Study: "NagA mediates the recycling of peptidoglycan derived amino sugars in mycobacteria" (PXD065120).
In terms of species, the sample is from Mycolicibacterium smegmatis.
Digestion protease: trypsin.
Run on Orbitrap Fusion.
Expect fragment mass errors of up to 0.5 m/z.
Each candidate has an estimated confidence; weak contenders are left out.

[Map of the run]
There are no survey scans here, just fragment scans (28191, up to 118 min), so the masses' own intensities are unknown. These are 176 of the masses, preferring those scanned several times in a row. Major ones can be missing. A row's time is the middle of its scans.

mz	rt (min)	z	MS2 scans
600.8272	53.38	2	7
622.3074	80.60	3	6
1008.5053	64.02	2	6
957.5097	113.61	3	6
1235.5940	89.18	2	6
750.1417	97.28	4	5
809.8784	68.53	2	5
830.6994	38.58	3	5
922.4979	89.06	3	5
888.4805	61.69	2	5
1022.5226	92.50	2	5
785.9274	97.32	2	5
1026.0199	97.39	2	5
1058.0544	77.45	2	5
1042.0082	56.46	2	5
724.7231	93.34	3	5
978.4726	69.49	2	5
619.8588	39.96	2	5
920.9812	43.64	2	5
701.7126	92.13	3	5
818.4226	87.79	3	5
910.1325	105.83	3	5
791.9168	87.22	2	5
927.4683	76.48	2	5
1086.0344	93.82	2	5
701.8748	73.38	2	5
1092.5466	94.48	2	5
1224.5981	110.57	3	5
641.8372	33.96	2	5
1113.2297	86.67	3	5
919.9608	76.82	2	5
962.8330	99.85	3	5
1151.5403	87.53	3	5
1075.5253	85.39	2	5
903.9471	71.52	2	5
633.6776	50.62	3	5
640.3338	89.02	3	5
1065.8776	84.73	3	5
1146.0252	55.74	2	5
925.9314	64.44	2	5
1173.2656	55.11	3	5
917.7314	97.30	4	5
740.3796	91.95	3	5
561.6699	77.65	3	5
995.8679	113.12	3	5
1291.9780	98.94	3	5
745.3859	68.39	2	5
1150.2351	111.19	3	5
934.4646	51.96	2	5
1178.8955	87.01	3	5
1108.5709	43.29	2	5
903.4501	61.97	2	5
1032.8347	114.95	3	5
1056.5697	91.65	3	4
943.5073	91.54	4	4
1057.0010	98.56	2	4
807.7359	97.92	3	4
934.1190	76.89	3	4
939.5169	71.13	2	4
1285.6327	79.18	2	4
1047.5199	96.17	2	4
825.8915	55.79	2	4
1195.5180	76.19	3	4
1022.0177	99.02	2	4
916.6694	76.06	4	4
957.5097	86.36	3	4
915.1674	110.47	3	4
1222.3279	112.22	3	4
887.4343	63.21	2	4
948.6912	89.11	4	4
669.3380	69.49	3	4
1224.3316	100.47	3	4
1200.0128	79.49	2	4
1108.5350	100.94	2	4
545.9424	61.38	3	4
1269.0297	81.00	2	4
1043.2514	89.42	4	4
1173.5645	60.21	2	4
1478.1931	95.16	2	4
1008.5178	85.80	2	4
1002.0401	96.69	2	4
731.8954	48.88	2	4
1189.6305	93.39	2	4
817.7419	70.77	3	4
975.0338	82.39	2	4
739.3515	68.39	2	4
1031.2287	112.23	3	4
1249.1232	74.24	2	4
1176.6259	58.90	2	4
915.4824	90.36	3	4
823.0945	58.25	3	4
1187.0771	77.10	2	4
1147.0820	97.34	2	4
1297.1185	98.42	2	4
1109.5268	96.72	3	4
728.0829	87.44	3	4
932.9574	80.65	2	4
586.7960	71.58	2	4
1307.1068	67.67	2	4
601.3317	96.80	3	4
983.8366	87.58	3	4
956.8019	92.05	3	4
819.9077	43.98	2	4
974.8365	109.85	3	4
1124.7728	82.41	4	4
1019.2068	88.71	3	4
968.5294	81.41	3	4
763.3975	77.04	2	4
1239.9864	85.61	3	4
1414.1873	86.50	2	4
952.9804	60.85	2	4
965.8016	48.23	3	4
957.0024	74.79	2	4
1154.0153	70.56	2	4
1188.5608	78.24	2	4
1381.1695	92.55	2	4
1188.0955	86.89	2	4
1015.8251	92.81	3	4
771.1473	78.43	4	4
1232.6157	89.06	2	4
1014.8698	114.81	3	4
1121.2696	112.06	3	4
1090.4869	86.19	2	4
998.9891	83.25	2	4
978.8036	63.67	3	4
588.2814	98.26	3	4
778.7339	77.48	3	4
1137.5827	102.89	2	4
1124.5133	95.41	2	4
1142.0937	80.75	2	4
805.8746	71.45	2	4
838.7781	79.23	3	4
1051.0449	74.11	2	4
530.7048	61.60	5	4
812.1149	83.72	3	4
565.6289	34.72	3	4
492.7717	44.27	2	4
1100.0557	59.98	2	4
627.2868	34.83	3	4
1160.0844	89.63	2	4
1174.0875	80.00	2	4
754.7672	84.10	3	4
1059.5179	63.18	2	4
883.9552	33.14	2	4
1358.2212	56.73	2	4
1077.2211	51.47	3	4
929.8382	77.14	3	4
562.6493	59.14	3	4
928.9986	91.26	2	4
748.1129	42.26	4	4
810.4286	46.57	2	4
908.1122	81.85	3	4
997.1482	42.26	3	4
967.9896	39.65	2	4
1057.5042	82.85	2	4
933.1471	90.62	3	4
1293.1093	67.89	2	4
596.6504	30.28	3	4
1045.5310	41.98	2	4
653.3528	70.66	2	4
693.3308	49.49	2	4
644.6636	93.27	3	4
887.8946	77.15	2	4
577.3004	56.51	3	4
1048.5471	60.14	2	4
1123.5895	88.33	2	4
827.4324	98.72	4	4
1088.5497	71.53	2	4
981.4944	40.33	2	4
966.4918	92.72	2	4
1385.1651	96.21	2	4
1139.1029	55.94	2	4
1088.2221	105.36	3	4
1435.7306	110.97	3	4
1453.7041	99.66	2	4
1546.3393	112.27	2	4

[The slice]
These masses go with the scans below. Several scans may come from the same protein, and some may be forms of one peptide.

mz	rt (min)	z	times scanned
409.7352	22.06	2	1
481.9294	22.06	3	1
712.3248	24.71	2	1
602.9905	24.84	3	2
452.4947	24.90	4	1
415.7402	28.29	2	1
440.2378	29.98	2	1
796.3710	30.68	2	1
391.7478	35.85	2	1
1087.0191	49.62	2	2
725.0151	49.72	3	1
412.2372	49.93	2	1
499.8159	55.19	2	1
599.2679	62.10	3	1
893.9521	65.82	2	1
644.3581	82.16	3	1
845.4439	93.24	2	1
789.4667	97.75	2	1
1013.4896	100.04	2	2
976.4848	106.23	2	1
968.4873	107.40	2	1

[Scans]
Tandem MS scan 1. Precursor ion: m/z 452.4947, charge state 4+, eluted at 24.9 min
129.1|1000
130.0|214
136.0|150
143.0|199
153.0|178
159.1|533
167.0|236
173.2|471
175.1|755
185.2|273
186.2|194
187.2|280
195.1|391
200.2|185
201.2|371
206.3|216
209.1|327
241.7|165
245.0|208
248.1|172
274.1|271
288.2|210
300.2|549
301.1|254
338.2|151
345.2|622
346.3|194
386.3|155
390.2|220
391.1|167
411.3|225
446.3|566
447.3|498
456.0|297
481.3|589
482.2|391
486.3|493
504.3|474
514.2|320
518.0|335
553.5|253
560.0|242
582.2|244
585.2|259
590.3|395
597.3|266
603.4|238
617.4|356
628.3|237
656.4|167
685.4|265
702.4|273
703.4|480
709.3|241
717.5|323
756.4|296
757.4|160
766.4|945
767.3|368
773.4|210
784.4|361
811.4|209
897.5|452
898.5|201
Assignment: IDREIAAQHAGAQTGIR 99%
Ions assigned:
173.2 → y3++
175.1 → y1
288.2 → y2
345.2 → y3
446.3 → y4
456.0 → y9++
514.2 → b4
518.0 → b9++
553.5 → b10++
617.4 → b12++
628.3 → y6-NH3
702.4 → y7
756.4 → y8-NH3
757.4 → y8-NH3 isotope
773.4 → y8
897.5 → b8
898.5 → b8 isotope

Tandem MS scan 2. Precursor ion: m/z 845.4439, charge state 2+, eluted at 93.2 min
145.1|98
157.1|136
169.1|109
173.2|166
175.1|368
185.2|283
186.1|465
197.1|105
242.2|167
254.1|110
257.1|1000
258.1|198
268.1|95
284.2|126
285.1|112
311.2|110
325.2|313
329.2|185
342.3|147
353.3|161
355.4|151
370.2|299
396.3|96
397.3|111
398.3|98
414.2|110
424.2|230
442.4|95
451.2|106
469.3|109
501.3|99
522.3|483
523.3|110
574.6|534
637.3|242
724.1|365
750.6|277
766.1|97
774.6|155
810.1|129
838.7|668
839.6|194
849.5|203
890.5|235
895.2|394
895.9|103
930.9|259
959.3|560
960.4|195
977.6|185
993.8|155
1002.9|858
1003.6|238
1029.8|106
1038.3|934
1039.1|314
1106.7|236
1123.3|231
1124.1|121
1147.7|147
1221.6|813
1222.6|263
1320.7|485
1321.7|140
Assignment: ANALVDEQVIDALYR 99%
Ions assigned:
157.1 → y1-H2O
169.1 → b2-NH3
175.1 → y1
186.1 → b2
257.1 → b3
342.3 → a4
370.2 → b4
451.2 → y3 or b5-H2O
469.3 → b5
522.3 → y4
523.3 → y4 isotope
637.3 → y5
750.6 → y6
810.1 → y14++
849.5 → y7
977.6 → y8
1106.7 → y9
1221.6 → y10
1320.7 → y11
1321.7 → y11 isotope

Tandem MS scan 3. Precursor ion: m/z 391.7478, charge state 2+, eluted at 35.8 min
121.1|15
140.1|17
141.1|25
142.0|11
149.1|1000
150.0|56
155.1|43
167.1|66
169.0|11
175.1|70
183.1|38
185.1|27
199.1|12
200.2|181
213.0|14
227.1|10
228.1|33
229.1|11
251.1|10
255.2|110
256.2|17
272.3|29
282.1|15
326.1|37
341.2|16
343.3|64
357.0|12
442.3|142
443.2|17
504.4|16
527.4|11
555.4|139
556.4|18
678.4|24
Assignment: NLLVAPR 99%
Ions assigned:
175.1 → y1
200.2 → a2
228.1 → b2
255.2 → y2-NH3
272.3 → y2
326.1 → y3-NH3
343.3 → y3
442.3 → y4
443.2 → y4 isotope
555.4 → y5
556.4 → y5 isotope

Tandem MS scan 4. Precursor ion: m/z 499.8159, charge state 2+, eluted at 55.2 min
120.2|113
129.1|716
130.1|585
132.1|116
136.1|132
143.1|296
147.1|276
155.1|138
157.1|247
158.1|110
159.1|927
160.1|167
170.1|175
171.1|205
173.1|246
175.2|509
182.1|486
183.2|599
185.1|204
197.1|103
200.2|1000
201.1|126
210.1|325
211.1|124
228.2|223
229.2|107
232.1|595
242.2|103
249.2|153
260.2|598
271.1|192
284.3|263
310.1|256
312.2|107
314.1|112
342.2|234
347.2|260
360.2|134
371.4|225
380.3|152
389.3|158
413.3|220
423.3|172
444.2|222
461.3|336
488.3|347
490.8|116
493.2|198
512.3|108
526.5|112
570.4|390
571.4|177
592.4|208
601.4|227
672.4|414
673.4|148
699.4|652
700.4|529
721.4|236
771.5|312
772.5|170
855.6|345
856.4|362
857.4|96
Assignment: QVVALVEIK 99%
Ions assigned:
129.1 → y1-H2O
147.1 → y1
200.2 → a2
210.1 → b2-H2O
228.2 → b2
242.2 → y2-H2O
260.2 → y2
310.1 → b3-NH3
380.3 → b4-H2O
389.3 → y3
488.3 → y4
490.8 → precursor-H2O++
493.2 → b5-H2O
592.4 → b6-H2O
601.4 → y5
672.4 → y6
673.4 → y6 isotope
721.4 → b7-H2O
771.5 → y7
772.5 → y7 isotope

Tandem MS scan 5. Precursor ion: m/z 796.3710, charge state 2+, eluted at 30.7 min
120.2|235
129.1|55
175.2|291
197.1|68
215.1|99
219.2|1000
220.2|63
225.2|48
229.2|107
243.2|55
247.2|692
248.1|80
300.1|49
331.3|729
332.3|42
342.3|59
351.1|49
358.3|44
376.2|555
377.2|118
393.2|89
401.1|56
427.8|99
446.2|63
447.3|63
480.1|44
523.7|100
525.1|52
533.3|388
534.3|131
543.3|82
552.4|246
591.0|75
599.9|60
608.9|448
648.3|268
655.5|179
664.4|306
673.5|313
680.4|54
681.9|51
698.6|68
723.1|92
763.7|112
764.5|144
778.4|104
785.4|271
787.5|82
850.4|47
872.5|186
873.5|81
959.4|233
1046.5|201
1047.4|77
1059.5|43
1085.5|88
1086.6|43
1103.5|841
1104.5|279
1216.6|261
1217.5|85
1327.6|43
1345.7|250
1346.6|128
Assignment: FVELGSSSHDSDGVR 99%
Ions assigned:
175.2 → y1
219.2 → a2
229.2 → b2-H2O
247.2 → b2
331.3 → y3
358.3 → b3-H2O
376.2 → b3
377.2 → b3 isotope
393.2 → y7++
427.8 → y8-H2O++
446.2 → y4
523.7 → y10++
533.3 → y5
534.3 → y5 isotope
543.3 → y11-H2O++
552.4 → y11++
599.9 → y12-H2O++
608.9 → y12++
648.3 → y6
664.4 → y13-H2O++
673.5 → y13++
723.1 → y14++
785.4 → y7
787.5 → precursor-H2O++
872.5 → y8
873.5 → y8 isotope
959.4 → y9
1046.5 → y10
1047.4 → y10 isotope
1059.5 → b10
1085.5 → y11-H2O
1086.6 → y11-H2O isotope
1103.5 → y11
1104.5 → y11 isotope
1216.6 → y12
1217.5 → y12 isotope
1327.6 → y13-H2O
1345.7 → y13
1346.6 → y13 isotope

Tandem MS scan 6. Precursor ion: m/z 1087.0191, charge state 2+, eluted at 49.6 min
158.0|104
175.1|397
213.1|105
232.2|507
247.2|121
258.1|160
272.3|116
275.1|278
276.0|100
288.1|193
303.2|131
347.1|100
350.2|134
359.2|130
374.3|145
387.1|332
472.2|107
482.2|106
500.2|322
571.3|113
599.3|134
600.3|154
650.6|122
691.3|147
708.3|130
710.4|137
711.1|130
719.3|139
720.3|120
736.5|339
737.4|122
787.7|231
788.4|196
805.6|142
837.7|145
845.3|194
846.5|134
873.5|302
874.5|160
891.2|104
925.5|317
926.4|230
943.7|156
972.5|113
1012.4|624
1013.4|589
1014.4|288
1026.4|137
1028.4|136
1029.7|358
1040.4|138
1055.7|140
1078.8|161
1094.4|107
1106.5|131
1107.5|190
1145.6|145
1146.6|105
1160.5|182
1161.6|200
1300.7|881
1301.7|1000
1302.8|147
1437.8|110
Assignment: DGDVLVHHPYDSFSTTVQR 99%
Ions assigned:
158.0 → y1-NH3
175.1 → y1
288.1 → b3
303.2 → y2
359.2 → a4
387.1 → b4
472.2 → a5
482.2 → b5-H2O
500.2 → b5
571.3 → a6
599.3 → b6
691.3 → y6
708.3 → a7
736.5 → b7
737.4 → b7 isotope
837.7 → y14++
873.5 → b8
874.5 → b8 isotope
925.5 → y8
926.4 → y8 isotope
943.7 → y16++
1029.7 → y18++
1040.4 → y9
1300.7 → y11
1437.8 → y12

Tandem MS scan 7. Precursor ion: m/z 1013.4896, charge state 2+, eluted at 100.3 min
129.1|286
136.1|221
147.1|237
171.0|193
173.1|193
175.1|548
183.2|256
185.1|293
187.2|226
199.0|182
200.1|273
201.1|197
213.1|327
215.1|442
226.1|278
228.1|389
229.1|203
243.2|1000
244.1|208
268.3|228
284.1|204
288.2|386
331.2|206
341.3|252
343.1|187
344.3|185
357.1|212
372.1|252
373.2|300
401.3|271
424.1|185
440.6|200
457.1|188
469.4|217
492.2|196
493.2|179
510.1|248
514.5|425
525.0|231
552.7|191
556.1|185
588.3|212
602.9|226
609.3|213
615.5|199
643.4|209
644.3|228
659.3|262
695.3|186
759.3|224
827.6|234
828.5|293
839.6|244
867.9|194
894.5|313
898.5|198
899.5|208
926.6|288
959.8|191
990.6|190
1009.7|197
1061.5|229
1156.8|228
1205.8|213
Assignment: LEVSDDM[Oxidation]TESM[Oxidation]LELLLR 99%
Ions assigned:
175.1 → y1
215.1 → a2
243.2 → b2
288.2 → y2
401.3 → y3
514.5 → y4
643.4 → y5
659.3 → b6
990.6 → y8

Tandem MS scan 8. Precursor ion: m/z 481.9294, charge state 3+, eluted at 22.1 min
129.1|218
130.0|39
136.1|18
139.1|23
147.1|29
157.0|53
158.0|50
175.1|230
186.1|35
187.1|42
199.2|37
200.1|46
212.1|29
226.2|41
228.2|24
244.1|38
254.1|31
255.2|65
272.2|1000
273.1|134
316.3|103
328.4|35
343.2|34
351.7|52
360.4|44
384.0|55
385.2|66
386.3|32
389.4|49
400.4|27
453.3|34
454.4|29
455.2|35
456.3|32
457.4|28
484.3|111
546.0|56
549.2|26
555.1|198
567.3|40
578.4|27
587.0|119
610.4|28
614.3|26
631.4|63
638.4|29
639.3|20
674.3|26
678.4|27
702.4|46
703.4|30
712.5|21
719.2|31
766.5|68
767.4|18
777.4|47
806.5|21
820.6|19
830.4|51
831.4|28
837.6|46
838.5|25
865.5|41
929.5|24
Assignment: RVEVM[Oxidation]AQVKDPR 99%
Ions assigned:
129.1 → a1 or b2++
175.1 → y1
228.2 → a2
255.2 → y2-NH3
272.2 → y2
316.3 → b5++
351.7 → b6++
385.2 → b3
484.3 → b4
587.0 → b10++
631.4 → b5
702.4 → b6
830.4 → b7
831.4 → b7 isotope
929.5 → b8

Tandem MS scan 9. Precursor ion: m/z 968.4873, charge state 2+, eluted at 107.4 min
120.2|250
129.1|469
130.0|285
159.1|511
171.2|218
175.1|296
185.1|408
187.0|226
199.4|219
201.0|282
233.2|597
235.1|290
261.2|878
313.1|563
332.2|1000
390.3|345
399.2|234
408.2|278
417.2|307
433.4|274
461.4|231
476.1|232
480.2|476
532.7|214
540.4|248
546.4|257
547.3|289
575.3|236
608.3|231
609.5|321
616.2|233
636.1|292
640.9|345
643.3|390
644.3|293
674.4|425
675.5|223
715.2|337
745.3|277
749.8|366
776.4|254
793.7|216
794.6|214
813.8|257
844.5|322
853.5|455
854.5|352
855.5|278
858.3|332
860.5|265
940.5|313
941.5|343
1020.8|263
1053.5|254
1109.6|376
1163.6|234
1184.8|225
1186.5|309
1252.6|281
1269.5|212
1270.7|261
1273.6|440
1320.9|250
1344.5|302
Assignment: FLAIFASNLDEFYMVR 99%
Ions assigned:
175.1 → y1
233.2 → a2
261.2 → b2
332.2 → b3
715.2 → y5
844.5 → y6
1186.5 → y9
1273.6 → y10
1344.5 → y11

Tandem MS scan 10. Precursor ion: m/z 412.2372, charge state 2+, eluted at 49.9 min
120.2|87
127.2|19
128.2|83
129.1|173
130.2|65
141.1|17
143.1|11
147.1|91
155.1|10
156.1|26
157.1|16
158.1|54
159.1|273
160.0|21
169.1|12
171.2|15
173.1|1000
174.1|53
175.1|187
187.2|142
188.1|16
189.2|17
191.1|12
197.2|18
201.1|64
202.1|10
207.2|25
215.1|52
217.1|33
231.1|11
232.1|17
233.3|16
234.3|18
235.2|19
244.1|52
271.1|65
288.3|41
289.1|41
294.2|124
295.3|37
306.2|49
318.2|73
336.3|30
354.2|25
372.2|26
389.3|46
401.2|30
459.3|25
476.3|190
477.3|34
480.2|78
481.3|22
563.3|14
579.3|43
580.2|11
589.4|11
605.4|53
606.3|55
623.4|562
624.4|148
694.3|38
Assignment: SIFSTLR 99%
Ions assigned:
120.2 → Imm-F
158.1 → y1-NH3
173.1 → a2
175.1 → y1
201.1 → b2
271.1 → y2-NH3
288.3 → y2
372.2 → y3-NH3
389.3 → y3
459.3 → y4-NH3
476.3 → y4
477.3 → y4 isotope
605.4 → y5-H2O
606.3 → y5-NH3
623.4 → y5
624.4 → y5 isotope

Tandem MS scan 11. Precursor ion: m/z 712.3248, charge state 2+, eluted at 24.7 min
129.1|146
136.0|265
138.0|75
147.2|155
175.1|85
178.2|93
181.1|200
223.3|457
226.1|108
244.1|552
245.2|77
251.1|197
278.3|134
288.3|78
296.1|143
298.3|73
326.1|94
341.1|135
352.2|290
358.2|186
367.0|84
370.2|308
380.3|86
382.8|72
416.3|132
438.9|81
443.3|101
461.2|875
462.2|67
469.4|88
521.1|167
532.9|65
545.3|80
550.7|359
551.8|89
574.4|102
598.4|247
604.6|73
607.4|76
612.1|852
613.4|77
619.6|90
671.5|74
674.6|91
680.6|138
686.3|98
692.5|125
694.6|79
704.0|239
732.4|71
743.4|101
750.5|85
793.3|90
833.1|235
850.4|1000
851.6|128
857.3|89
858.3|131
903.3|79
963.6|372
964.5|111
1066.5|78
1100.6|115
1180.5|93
Assignment: YC[Carbamidomethyl]HIGTGNYNPK 99%
Ions assigned:
129.1 → y1-H2O
147.2 → y1
226.1 → y2-H2O
244.1 → y2
296.1 → a2
341.1 → y3-NH3
358.2 → y3
443.3 → b3-H2O
461.2 → b3
462.2 → b3 isotope
550.7 → y10++
574.4 → b4
613.4 → b5-H2O
692.5 → y6
732.4 → b6
793.3 → y7
850.4 → y8
851.6 → y8 isotope
903.3 → b8
963.6 → y9
964.5 → y9 isotope
1066.5 → b9
1100.6 → y10
1180.5 → b10

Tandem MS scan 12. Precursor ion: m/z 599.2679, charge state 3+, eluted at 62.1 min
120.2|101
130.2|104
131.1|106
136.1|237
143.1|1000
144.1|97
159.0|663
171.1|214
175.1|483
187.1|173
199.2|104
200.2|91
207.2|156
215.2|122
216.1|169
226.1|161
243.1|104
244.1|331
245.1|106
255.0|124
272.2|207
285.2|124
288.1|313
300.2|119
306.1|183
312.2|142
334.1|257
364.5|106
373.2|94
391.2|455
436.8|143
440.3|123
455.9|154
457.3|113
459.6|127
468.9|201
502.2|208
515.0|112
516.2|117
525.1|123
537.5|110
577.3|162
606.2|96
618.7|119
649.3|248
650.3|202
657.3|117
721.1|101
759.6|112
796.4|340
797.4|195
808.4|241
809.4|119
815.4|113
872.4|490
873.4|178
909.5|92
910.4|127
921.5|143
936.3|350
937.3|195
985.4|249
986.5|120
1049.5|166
Assignment: GINEFWIGSADM[Oxidation]M[Oxidation]HR 99%
Ions assigned:
120.2 → Imm-F
143.1 → a2
159.0 → Imm-W
171.1 → b2
175.1 → y1
285.2 → b3
312.2 → y2
440.3 → y7++
468.9 → y8++
525.1 → y9++
606.2 → y4
721.1 → y5
936.3 → y8
937.3 → y8 isotope
1049.5 → y9

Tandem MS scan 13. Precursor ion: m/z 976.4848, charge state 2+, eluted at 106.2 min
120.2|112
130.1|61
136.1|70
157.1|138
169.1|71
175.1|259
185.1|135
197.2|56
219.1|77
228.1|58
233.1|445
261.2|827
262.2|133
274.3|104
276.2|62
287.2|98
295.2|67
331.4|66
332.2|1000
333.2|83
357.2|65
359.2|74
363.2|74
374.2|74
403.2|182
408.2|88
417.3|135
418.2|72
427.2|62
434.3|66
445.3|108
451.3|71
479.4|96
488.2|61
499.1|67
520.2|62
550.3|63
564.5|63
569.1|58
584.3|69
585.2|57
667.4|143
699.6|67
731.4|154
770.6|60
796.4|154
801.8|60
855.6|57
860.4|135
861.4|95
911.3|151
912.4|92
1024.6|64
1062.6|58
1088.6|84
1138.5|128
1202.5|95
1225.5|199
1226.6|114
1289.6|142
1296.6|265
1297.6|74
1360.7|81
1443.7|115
Against scan 9, the neutral mass is about 15.99 Da heavier. Recurring here: that scan's b2, b3 and y1. Shifted by that mass: scan 9's y5 to 731.4, y6 to 860.4, y9 to 1202.5, y10 to 1289.6, y11 to 1360.7.
Assignment: FLAIFASNLDEFYM[Oxidation]VR 99%
Ions assigned:
136.1 → Imm-Y
157.1 → y1-H2O
175.1 → y1
233.1 → a2
261.2 → b2
274.3 → y2
332.2 → b3
403.2 → y3-H2O
417.3 → a4
427.2 → b4-H2O
445.3 → b4
564.5 → a5
584.3 → y4
731.4 → y5
860.4 → y6
861.4 → y6 isotope
1088.6 → y8
1202.5 → y9
1289.6 → y10
1360.7 → y11

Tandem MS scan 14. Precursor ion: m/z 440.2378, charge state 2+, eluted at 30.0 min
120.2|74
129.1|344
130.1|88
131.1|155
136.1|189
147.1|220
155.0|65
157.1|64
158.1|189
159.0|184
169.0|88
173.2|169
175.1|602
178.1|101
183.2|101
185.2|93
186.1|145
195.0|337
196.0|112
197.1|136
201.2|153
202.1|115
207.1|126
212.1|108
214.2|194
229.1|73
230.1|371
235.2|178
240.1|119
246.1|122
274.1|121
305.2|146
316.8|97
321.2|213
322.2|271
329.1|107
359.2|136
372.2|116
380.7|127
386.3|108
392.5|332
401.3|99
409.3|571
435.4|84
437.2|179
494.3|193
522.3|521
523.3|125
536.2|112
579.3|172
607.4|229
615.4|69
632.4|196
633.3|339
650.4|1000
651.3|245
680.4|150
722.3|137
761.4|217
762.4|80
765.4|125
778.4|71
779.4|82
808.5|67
Assignment: TQQISFR 99%
Ions assigned:
120.2 → Imm-F
157.1 → y1-H2O
158.1 → y1-NH3
175.1 → y1
212.1 → b2-H2O
230.1 → b2
322.2 → y2
409.3 → y3
522.3 → y4
523.3 → y4 isotope
632.4 → y5-H2O
633.3 → y5-NH3
650.4 → y5
651.3 → y5 isotope
761.4 → y6-NH3
762.4 → y6-NH3 isotope
778.4 → y6

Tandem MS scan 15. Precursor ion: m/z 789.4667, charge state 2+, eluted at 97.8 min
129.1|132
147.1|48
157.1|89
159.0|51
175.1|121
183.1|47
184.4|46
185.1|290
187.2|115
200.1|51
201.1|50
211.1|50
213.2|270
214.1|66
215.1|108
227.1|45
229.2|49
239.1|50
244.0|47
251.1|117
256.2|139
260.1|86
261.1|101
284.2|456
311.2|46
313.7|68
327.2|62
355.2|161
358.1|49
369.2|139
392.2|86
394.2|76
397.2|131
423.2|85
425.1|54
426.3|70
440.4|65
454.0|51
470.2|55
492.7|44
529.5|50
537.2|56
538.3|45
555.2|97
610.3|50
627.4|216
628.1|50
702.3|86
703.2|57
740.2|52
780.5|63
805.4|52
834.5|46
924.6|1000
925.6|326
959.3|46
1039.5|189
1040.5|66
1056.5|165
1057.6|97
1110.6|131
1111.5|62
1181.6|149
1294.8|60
Assignment: VLALAADPSLPLLER 99%
Ions assigned:
157.1 → y1-H2O
175.1 → y1
185.1 → a2
213.2 → b2
256.2 → a3
284.2 → b3
369.2 → a4
397.2 → b4
440.4 → a5
610.3 → y5-NH3
627.4 → y5
780.5 → precursor-H2O++
924.6 → y8
925.6 → y8 isotope
1039.5 → y9
1040.5 → y9 isotope
1110.6 → y10
1111.5 → y10 isotope
1181.6 → y11
1294.8 → y12

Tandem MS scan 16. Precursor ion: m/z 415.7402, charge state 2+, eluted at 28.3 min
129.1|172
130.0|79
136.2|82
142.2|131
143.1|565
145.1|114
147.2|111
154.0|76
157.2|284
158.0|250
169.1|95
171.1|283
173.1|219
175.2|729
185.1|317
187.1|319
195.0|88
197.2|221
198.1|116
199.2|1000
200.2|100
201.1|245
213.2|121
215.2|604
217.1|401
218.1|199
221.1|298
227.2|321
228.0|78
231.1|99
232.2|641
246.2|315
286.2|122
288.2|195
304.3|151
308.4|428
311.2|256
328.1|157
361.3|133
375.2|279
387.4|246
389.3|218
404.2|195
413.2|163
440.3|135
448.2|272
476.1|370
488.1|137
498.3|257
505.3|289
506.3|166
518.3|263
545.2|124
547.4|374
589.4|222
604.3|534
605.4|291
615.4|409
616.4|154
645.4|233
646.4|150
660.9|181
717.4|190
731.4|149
Assignment: VDAGVTLR 95%
Ions assigned:
157.2 → y1-H2O
175.2 → y1
187.1 → a2
197.2 → b2-H2O
215.2 → b2
286.2 → b3
288.2 → y2
389.3 → y3
545.2 → y5
731.4 → y7

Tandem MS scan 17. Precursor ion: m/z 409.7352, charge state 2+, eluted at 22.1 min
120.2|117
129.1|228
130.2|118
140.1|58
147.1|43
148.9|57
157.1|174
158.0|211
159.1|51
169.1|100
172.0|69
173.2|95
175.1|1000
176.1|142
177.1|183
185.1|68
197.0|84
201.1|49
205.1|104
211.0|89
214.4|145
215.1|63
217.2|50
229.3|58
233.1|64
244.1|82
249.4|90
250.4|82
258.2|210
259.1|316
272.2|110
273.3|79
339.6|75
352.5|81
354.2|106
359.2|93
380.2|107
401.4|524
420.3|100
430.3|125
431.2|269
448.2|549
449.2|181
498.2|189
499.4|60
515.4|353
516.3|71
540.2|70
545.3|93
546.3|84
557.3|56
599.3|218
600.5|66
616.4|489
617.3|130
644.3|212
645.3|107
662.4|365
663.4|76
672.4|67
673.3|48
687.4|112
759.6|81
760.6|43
Assignment: RFGSPVR 99%
Ions assigned:
129.1 → a1
157.1 → y1-H2O
175.1 → y1
258.2 → y5++
354.2 → y3-NH3
430.3 → b4-H2O
431.2 → b4-NH3
448.2 → b4
449.2 → b4 isotope
498.2 → y5-NH3
499.4 → y5-NH3 isotope
515.4 → y5
516.3 → y5 isotope
545.3 → b5
644.3 → b6
662.4 → y6
663.4 → y6 isotope

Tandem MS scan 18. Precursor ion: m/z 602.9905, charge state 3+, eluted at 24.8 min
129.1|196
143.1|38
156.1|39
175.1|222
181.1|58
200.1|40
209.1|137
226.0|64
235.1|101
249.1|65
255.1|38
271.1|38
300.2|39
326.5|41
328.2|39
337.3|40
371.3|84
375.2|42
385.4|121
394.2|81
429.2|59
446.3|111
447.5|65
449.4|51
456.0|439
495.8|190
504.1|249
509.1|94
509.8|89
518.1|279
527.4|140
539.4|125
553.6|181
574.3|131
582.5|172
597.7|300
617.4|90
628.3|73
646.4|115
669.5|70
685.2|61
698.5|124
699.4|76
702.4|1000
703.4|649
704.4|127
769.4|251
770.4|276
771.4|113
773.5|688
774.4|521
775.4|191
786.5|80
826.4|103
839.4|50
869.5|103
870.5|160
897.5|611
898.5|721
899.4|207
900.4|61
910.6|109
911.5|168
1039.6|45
Same neutral mass as scan 1, at another charge and at about the same time. Recurring here: that scan's b9++, b10++, b12++, y1, y4, y7, y8 and y9++.
Assignment: IDREIAAQHAGAQTGIR 99%
Ions assigned:
175.1 → y1
271.1 → y2-NH3
328.2 → y3-NH3
385.4 → b7++
429.2 → y4-NH3
446.3 → y4
449.4 → b8++
456.0 → y9++
518.1 → b9++
553.6 → b10++
574.3 → y5
617.4 → b12++
628.3 → y6-NH3
698.5 → b6
702.4 → y7
769.4 → b7
773.5 → y8
897.5 → b8
910.6 → y9

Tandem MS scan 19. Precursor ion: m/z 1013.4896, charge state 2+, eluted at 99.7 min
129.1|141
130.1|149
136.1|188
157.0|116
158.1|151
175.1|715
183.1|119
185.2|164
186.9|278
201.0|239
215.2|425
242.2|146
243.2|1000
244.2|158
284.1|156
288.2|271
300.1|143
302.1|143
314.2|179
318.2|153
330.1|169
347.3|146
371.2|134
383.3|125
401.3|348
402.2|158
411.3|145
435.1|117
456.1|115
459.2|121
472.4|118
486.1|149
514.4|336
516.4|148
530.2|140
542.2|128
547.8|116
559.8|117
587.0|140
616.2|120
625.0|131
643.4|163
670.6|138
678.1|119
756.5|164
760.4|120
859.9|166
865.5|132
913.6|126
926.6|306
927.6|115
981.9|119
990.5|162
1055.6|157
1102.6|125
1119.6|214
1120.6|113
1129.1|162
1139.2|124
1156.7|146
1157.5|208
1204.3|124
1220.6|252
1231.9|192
The same precursor as scan 7. Shared peaks include scan 7's b2, y1, y2, y3, y4, y5 and y8.
Assignment: LEVSDDM[Oxidation]TESM[Oxidation]LELLLR 99%
Ions assigned:
157.0 → y1-H2O
158.1 → y1-NH3
175.1 → y1
215.2 → a2
243.2 → b2
288.2 → y2
314.2 → a3
383.3 → y3-H2O
401.3 → y3
411.3 → b4-H2O
514.4 → y4
643.4 → y5
756.5 → y6
990.5 → y8
1102.6 → y9-NH3
1119.6 → y9
1120.6 → y9 isotope
1220.6 → y10

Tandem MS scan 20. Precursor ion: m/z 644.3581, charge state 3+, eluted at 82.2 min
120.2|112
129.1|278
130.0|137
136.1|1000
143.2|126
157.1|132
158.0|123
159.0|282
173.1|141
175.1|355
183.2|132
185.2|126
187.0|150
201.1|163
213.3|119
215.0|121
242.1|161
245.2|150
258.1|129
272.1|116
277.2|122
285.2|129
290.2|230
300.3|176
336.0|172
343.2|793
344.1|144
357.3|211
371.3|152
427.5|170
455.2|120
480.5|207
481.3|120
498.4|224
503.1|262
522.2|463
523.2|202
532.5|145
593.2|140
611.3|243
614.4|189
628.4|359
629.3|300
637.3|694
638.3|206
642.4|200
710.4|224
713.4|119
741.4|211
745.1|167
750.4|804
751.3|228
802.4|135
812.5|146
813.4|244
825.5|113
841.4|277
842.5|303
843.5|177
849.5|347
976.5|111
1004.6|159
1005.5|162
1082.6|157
Against scan 2, this peptide measures about 241.18 Da heavier. The peaks in common include that scan's y1, y4, y5, y6 and y7. Shifted by that mass: that scan's b3 to 498.4 (b5 here), b5 to 710.4 (b7 here).
Assignment: LKANALVDEQVIDALYR 99%
Ions assigned:
136.1 → Imm-Y
157.1 → y1-H2O or b3++
175.1 → y1
242.1 → b2
285.2 → a3
498.4 → b5
522.2 → y4
523.2 → y4 isotope
611.3 → b6 or y10++
637.3 → y5
638.3 → y5 isotope
710.4 → b7
741.4 → b14++
750.4 → y6
751.3 → y6 isotope
825.5 → b8
849.5 → y7
1082.6 → b10

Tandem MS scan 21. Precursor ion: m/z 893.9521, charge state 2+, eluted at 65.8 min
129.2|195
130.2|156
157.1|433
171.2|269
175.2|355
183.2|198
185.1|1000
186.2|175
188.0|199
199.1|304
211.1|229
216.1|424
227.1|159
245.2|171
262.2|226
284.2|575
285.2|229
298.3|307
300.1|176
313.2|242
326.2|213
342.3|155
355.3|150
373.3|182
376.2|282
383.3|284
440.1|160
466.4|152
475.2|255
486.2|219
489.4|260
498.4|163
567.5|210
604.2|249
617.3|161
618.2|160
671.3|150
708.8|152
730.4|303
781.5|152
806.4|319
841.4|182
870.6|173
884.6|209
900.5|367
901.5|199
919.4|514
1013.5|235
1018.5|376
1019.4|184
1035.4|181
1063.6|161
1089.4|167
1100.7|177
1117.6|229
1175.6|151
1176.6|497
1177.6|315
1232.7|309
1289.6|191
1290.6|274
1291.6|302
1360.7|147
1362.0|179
Assignment: ALLEGADVVISDYHER 99%
Ions assigned:
157.1 → a2 or y1-H2O
175.2 → y1
185.1 → b2
298.3 → b3
466.4 → b5-H2O
604.2 → y4
806.4 → y6
919.4 → y7
1018.5 → y8
1019.4 → y8 isotope
1117.6 → y9
1232.7 → y10
1360.7 → y12

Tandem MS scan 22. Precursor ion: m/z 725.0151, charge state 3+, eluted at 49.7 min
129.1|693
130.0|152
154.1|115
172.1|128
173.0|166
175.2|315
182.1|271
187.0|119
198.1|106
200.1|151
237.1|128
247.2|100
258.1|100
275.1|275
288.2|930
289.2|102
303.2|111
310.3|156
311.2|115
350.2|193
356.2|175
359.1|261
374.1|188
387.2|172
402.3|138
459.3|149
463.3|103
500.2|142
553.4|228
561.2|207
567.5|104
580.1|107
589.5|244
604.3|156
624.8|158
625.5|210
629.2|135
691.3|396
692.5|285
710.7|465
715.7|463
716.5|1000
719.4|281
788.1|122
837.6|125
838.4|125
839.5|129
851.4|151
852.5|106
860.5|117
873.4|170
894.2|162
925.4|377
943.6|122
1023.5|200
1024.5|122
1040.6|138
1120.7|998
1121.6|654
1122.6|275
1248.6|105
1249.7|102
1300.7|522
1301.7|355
Same neutral mass as scan 6, in a different charge state and at about the same time. Shared peaks include that scan's y1, y2, y6, y8, y9, y11, y14++ and y16++.
Assignment: DGDVLVHHPYDSFSTTVQR 99%
Ions assigned:
173.0 → b2
175.2 → y1
288.2 → b3
303.2 → y2
387.2 → b4
402.3 → y3
463.3 → y8++
500.2 → b5
567.5 → b10++
604.3 → y5
624.8 → b11++
691.3 → y6
788.1 → y13++
837.6 → y14++
838.4 → y7
873.4 → b8
894.2 → y15++
925.4 → y8
943.6 → y16++
1040.6 → y9
1248.6 → b11
1249.7 → b11 isotope
1300.7 → y11
1301.7 → y11 isotope

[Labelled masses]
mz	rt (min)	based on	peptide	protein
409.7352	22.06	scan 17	RFGSPVR	ppk
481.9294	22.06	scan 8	RVEVM[Oxidation]AQVKDPR	ppk
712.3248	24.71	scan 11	YC[Carbamidomethyl]HIGTGNYNPK	ppk
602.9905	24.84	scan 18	IDREIAAQHAGAQTGIR	ppk
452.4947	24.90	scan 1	IDREIAAQHAGAQTGIR	ppk
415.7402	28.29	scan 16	VDAGVTLR	Carveol dehydrogenase (A0R4F3)
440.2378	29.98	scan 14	TQQISFR	ppk
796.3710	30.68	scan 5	FVELGSSSHDSDGVR	ppk
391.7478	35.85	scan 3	NLLVAPR	ppk
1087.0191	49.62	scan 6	DGDVLVHHPYDSFSTTVQR	ppk
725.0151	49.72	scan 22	DGDVLVHHPYDSFSTTVQR	ppk
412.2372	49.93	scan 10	SIFSTLR	ppk
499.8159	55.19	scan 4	QVVALVEIK	ppk
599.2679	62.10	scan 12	GINEFWIGSADM[Oxidation]M[Oxidation]HR	ppk
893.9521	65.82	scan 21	ALLEGADVVISDYHER	Short-chain dehydrogenase/reductase SDR (I7GFZ0)
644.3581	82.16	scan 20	LKANALVDEQVIDALYR	ppk
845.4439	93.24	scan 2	ANALVDEQVIDALYR	ppk
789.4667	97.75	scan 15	VLALAADPSLPLLER	ppk
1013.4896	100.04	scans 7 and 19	LEVSDDM[Oxidation]TESM[Oxidation]LELLLR	ppk
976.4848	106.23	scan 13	FLAIFASNLDEFYM[Oxidation]VR	ppk
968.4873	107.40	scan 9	FLAIFASNLDEFYMVR	ppk

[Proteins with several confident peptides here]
- Scans 1, 2, 3, 4, 5, 6, 7, 8, 9, 10, 11, 12, 13, 14, 15, 17, 18, 19, 20 and 22: 16 peptides of Polyphosphate kinase (ppk, A0QUZ3). These scans cover residues 73-87, 90-105, 138-144, 237-251, 308-331, 384-409, 449-457, 506-517, 556-562, 572-605, 654-668 and 673-684 of its 736 residues.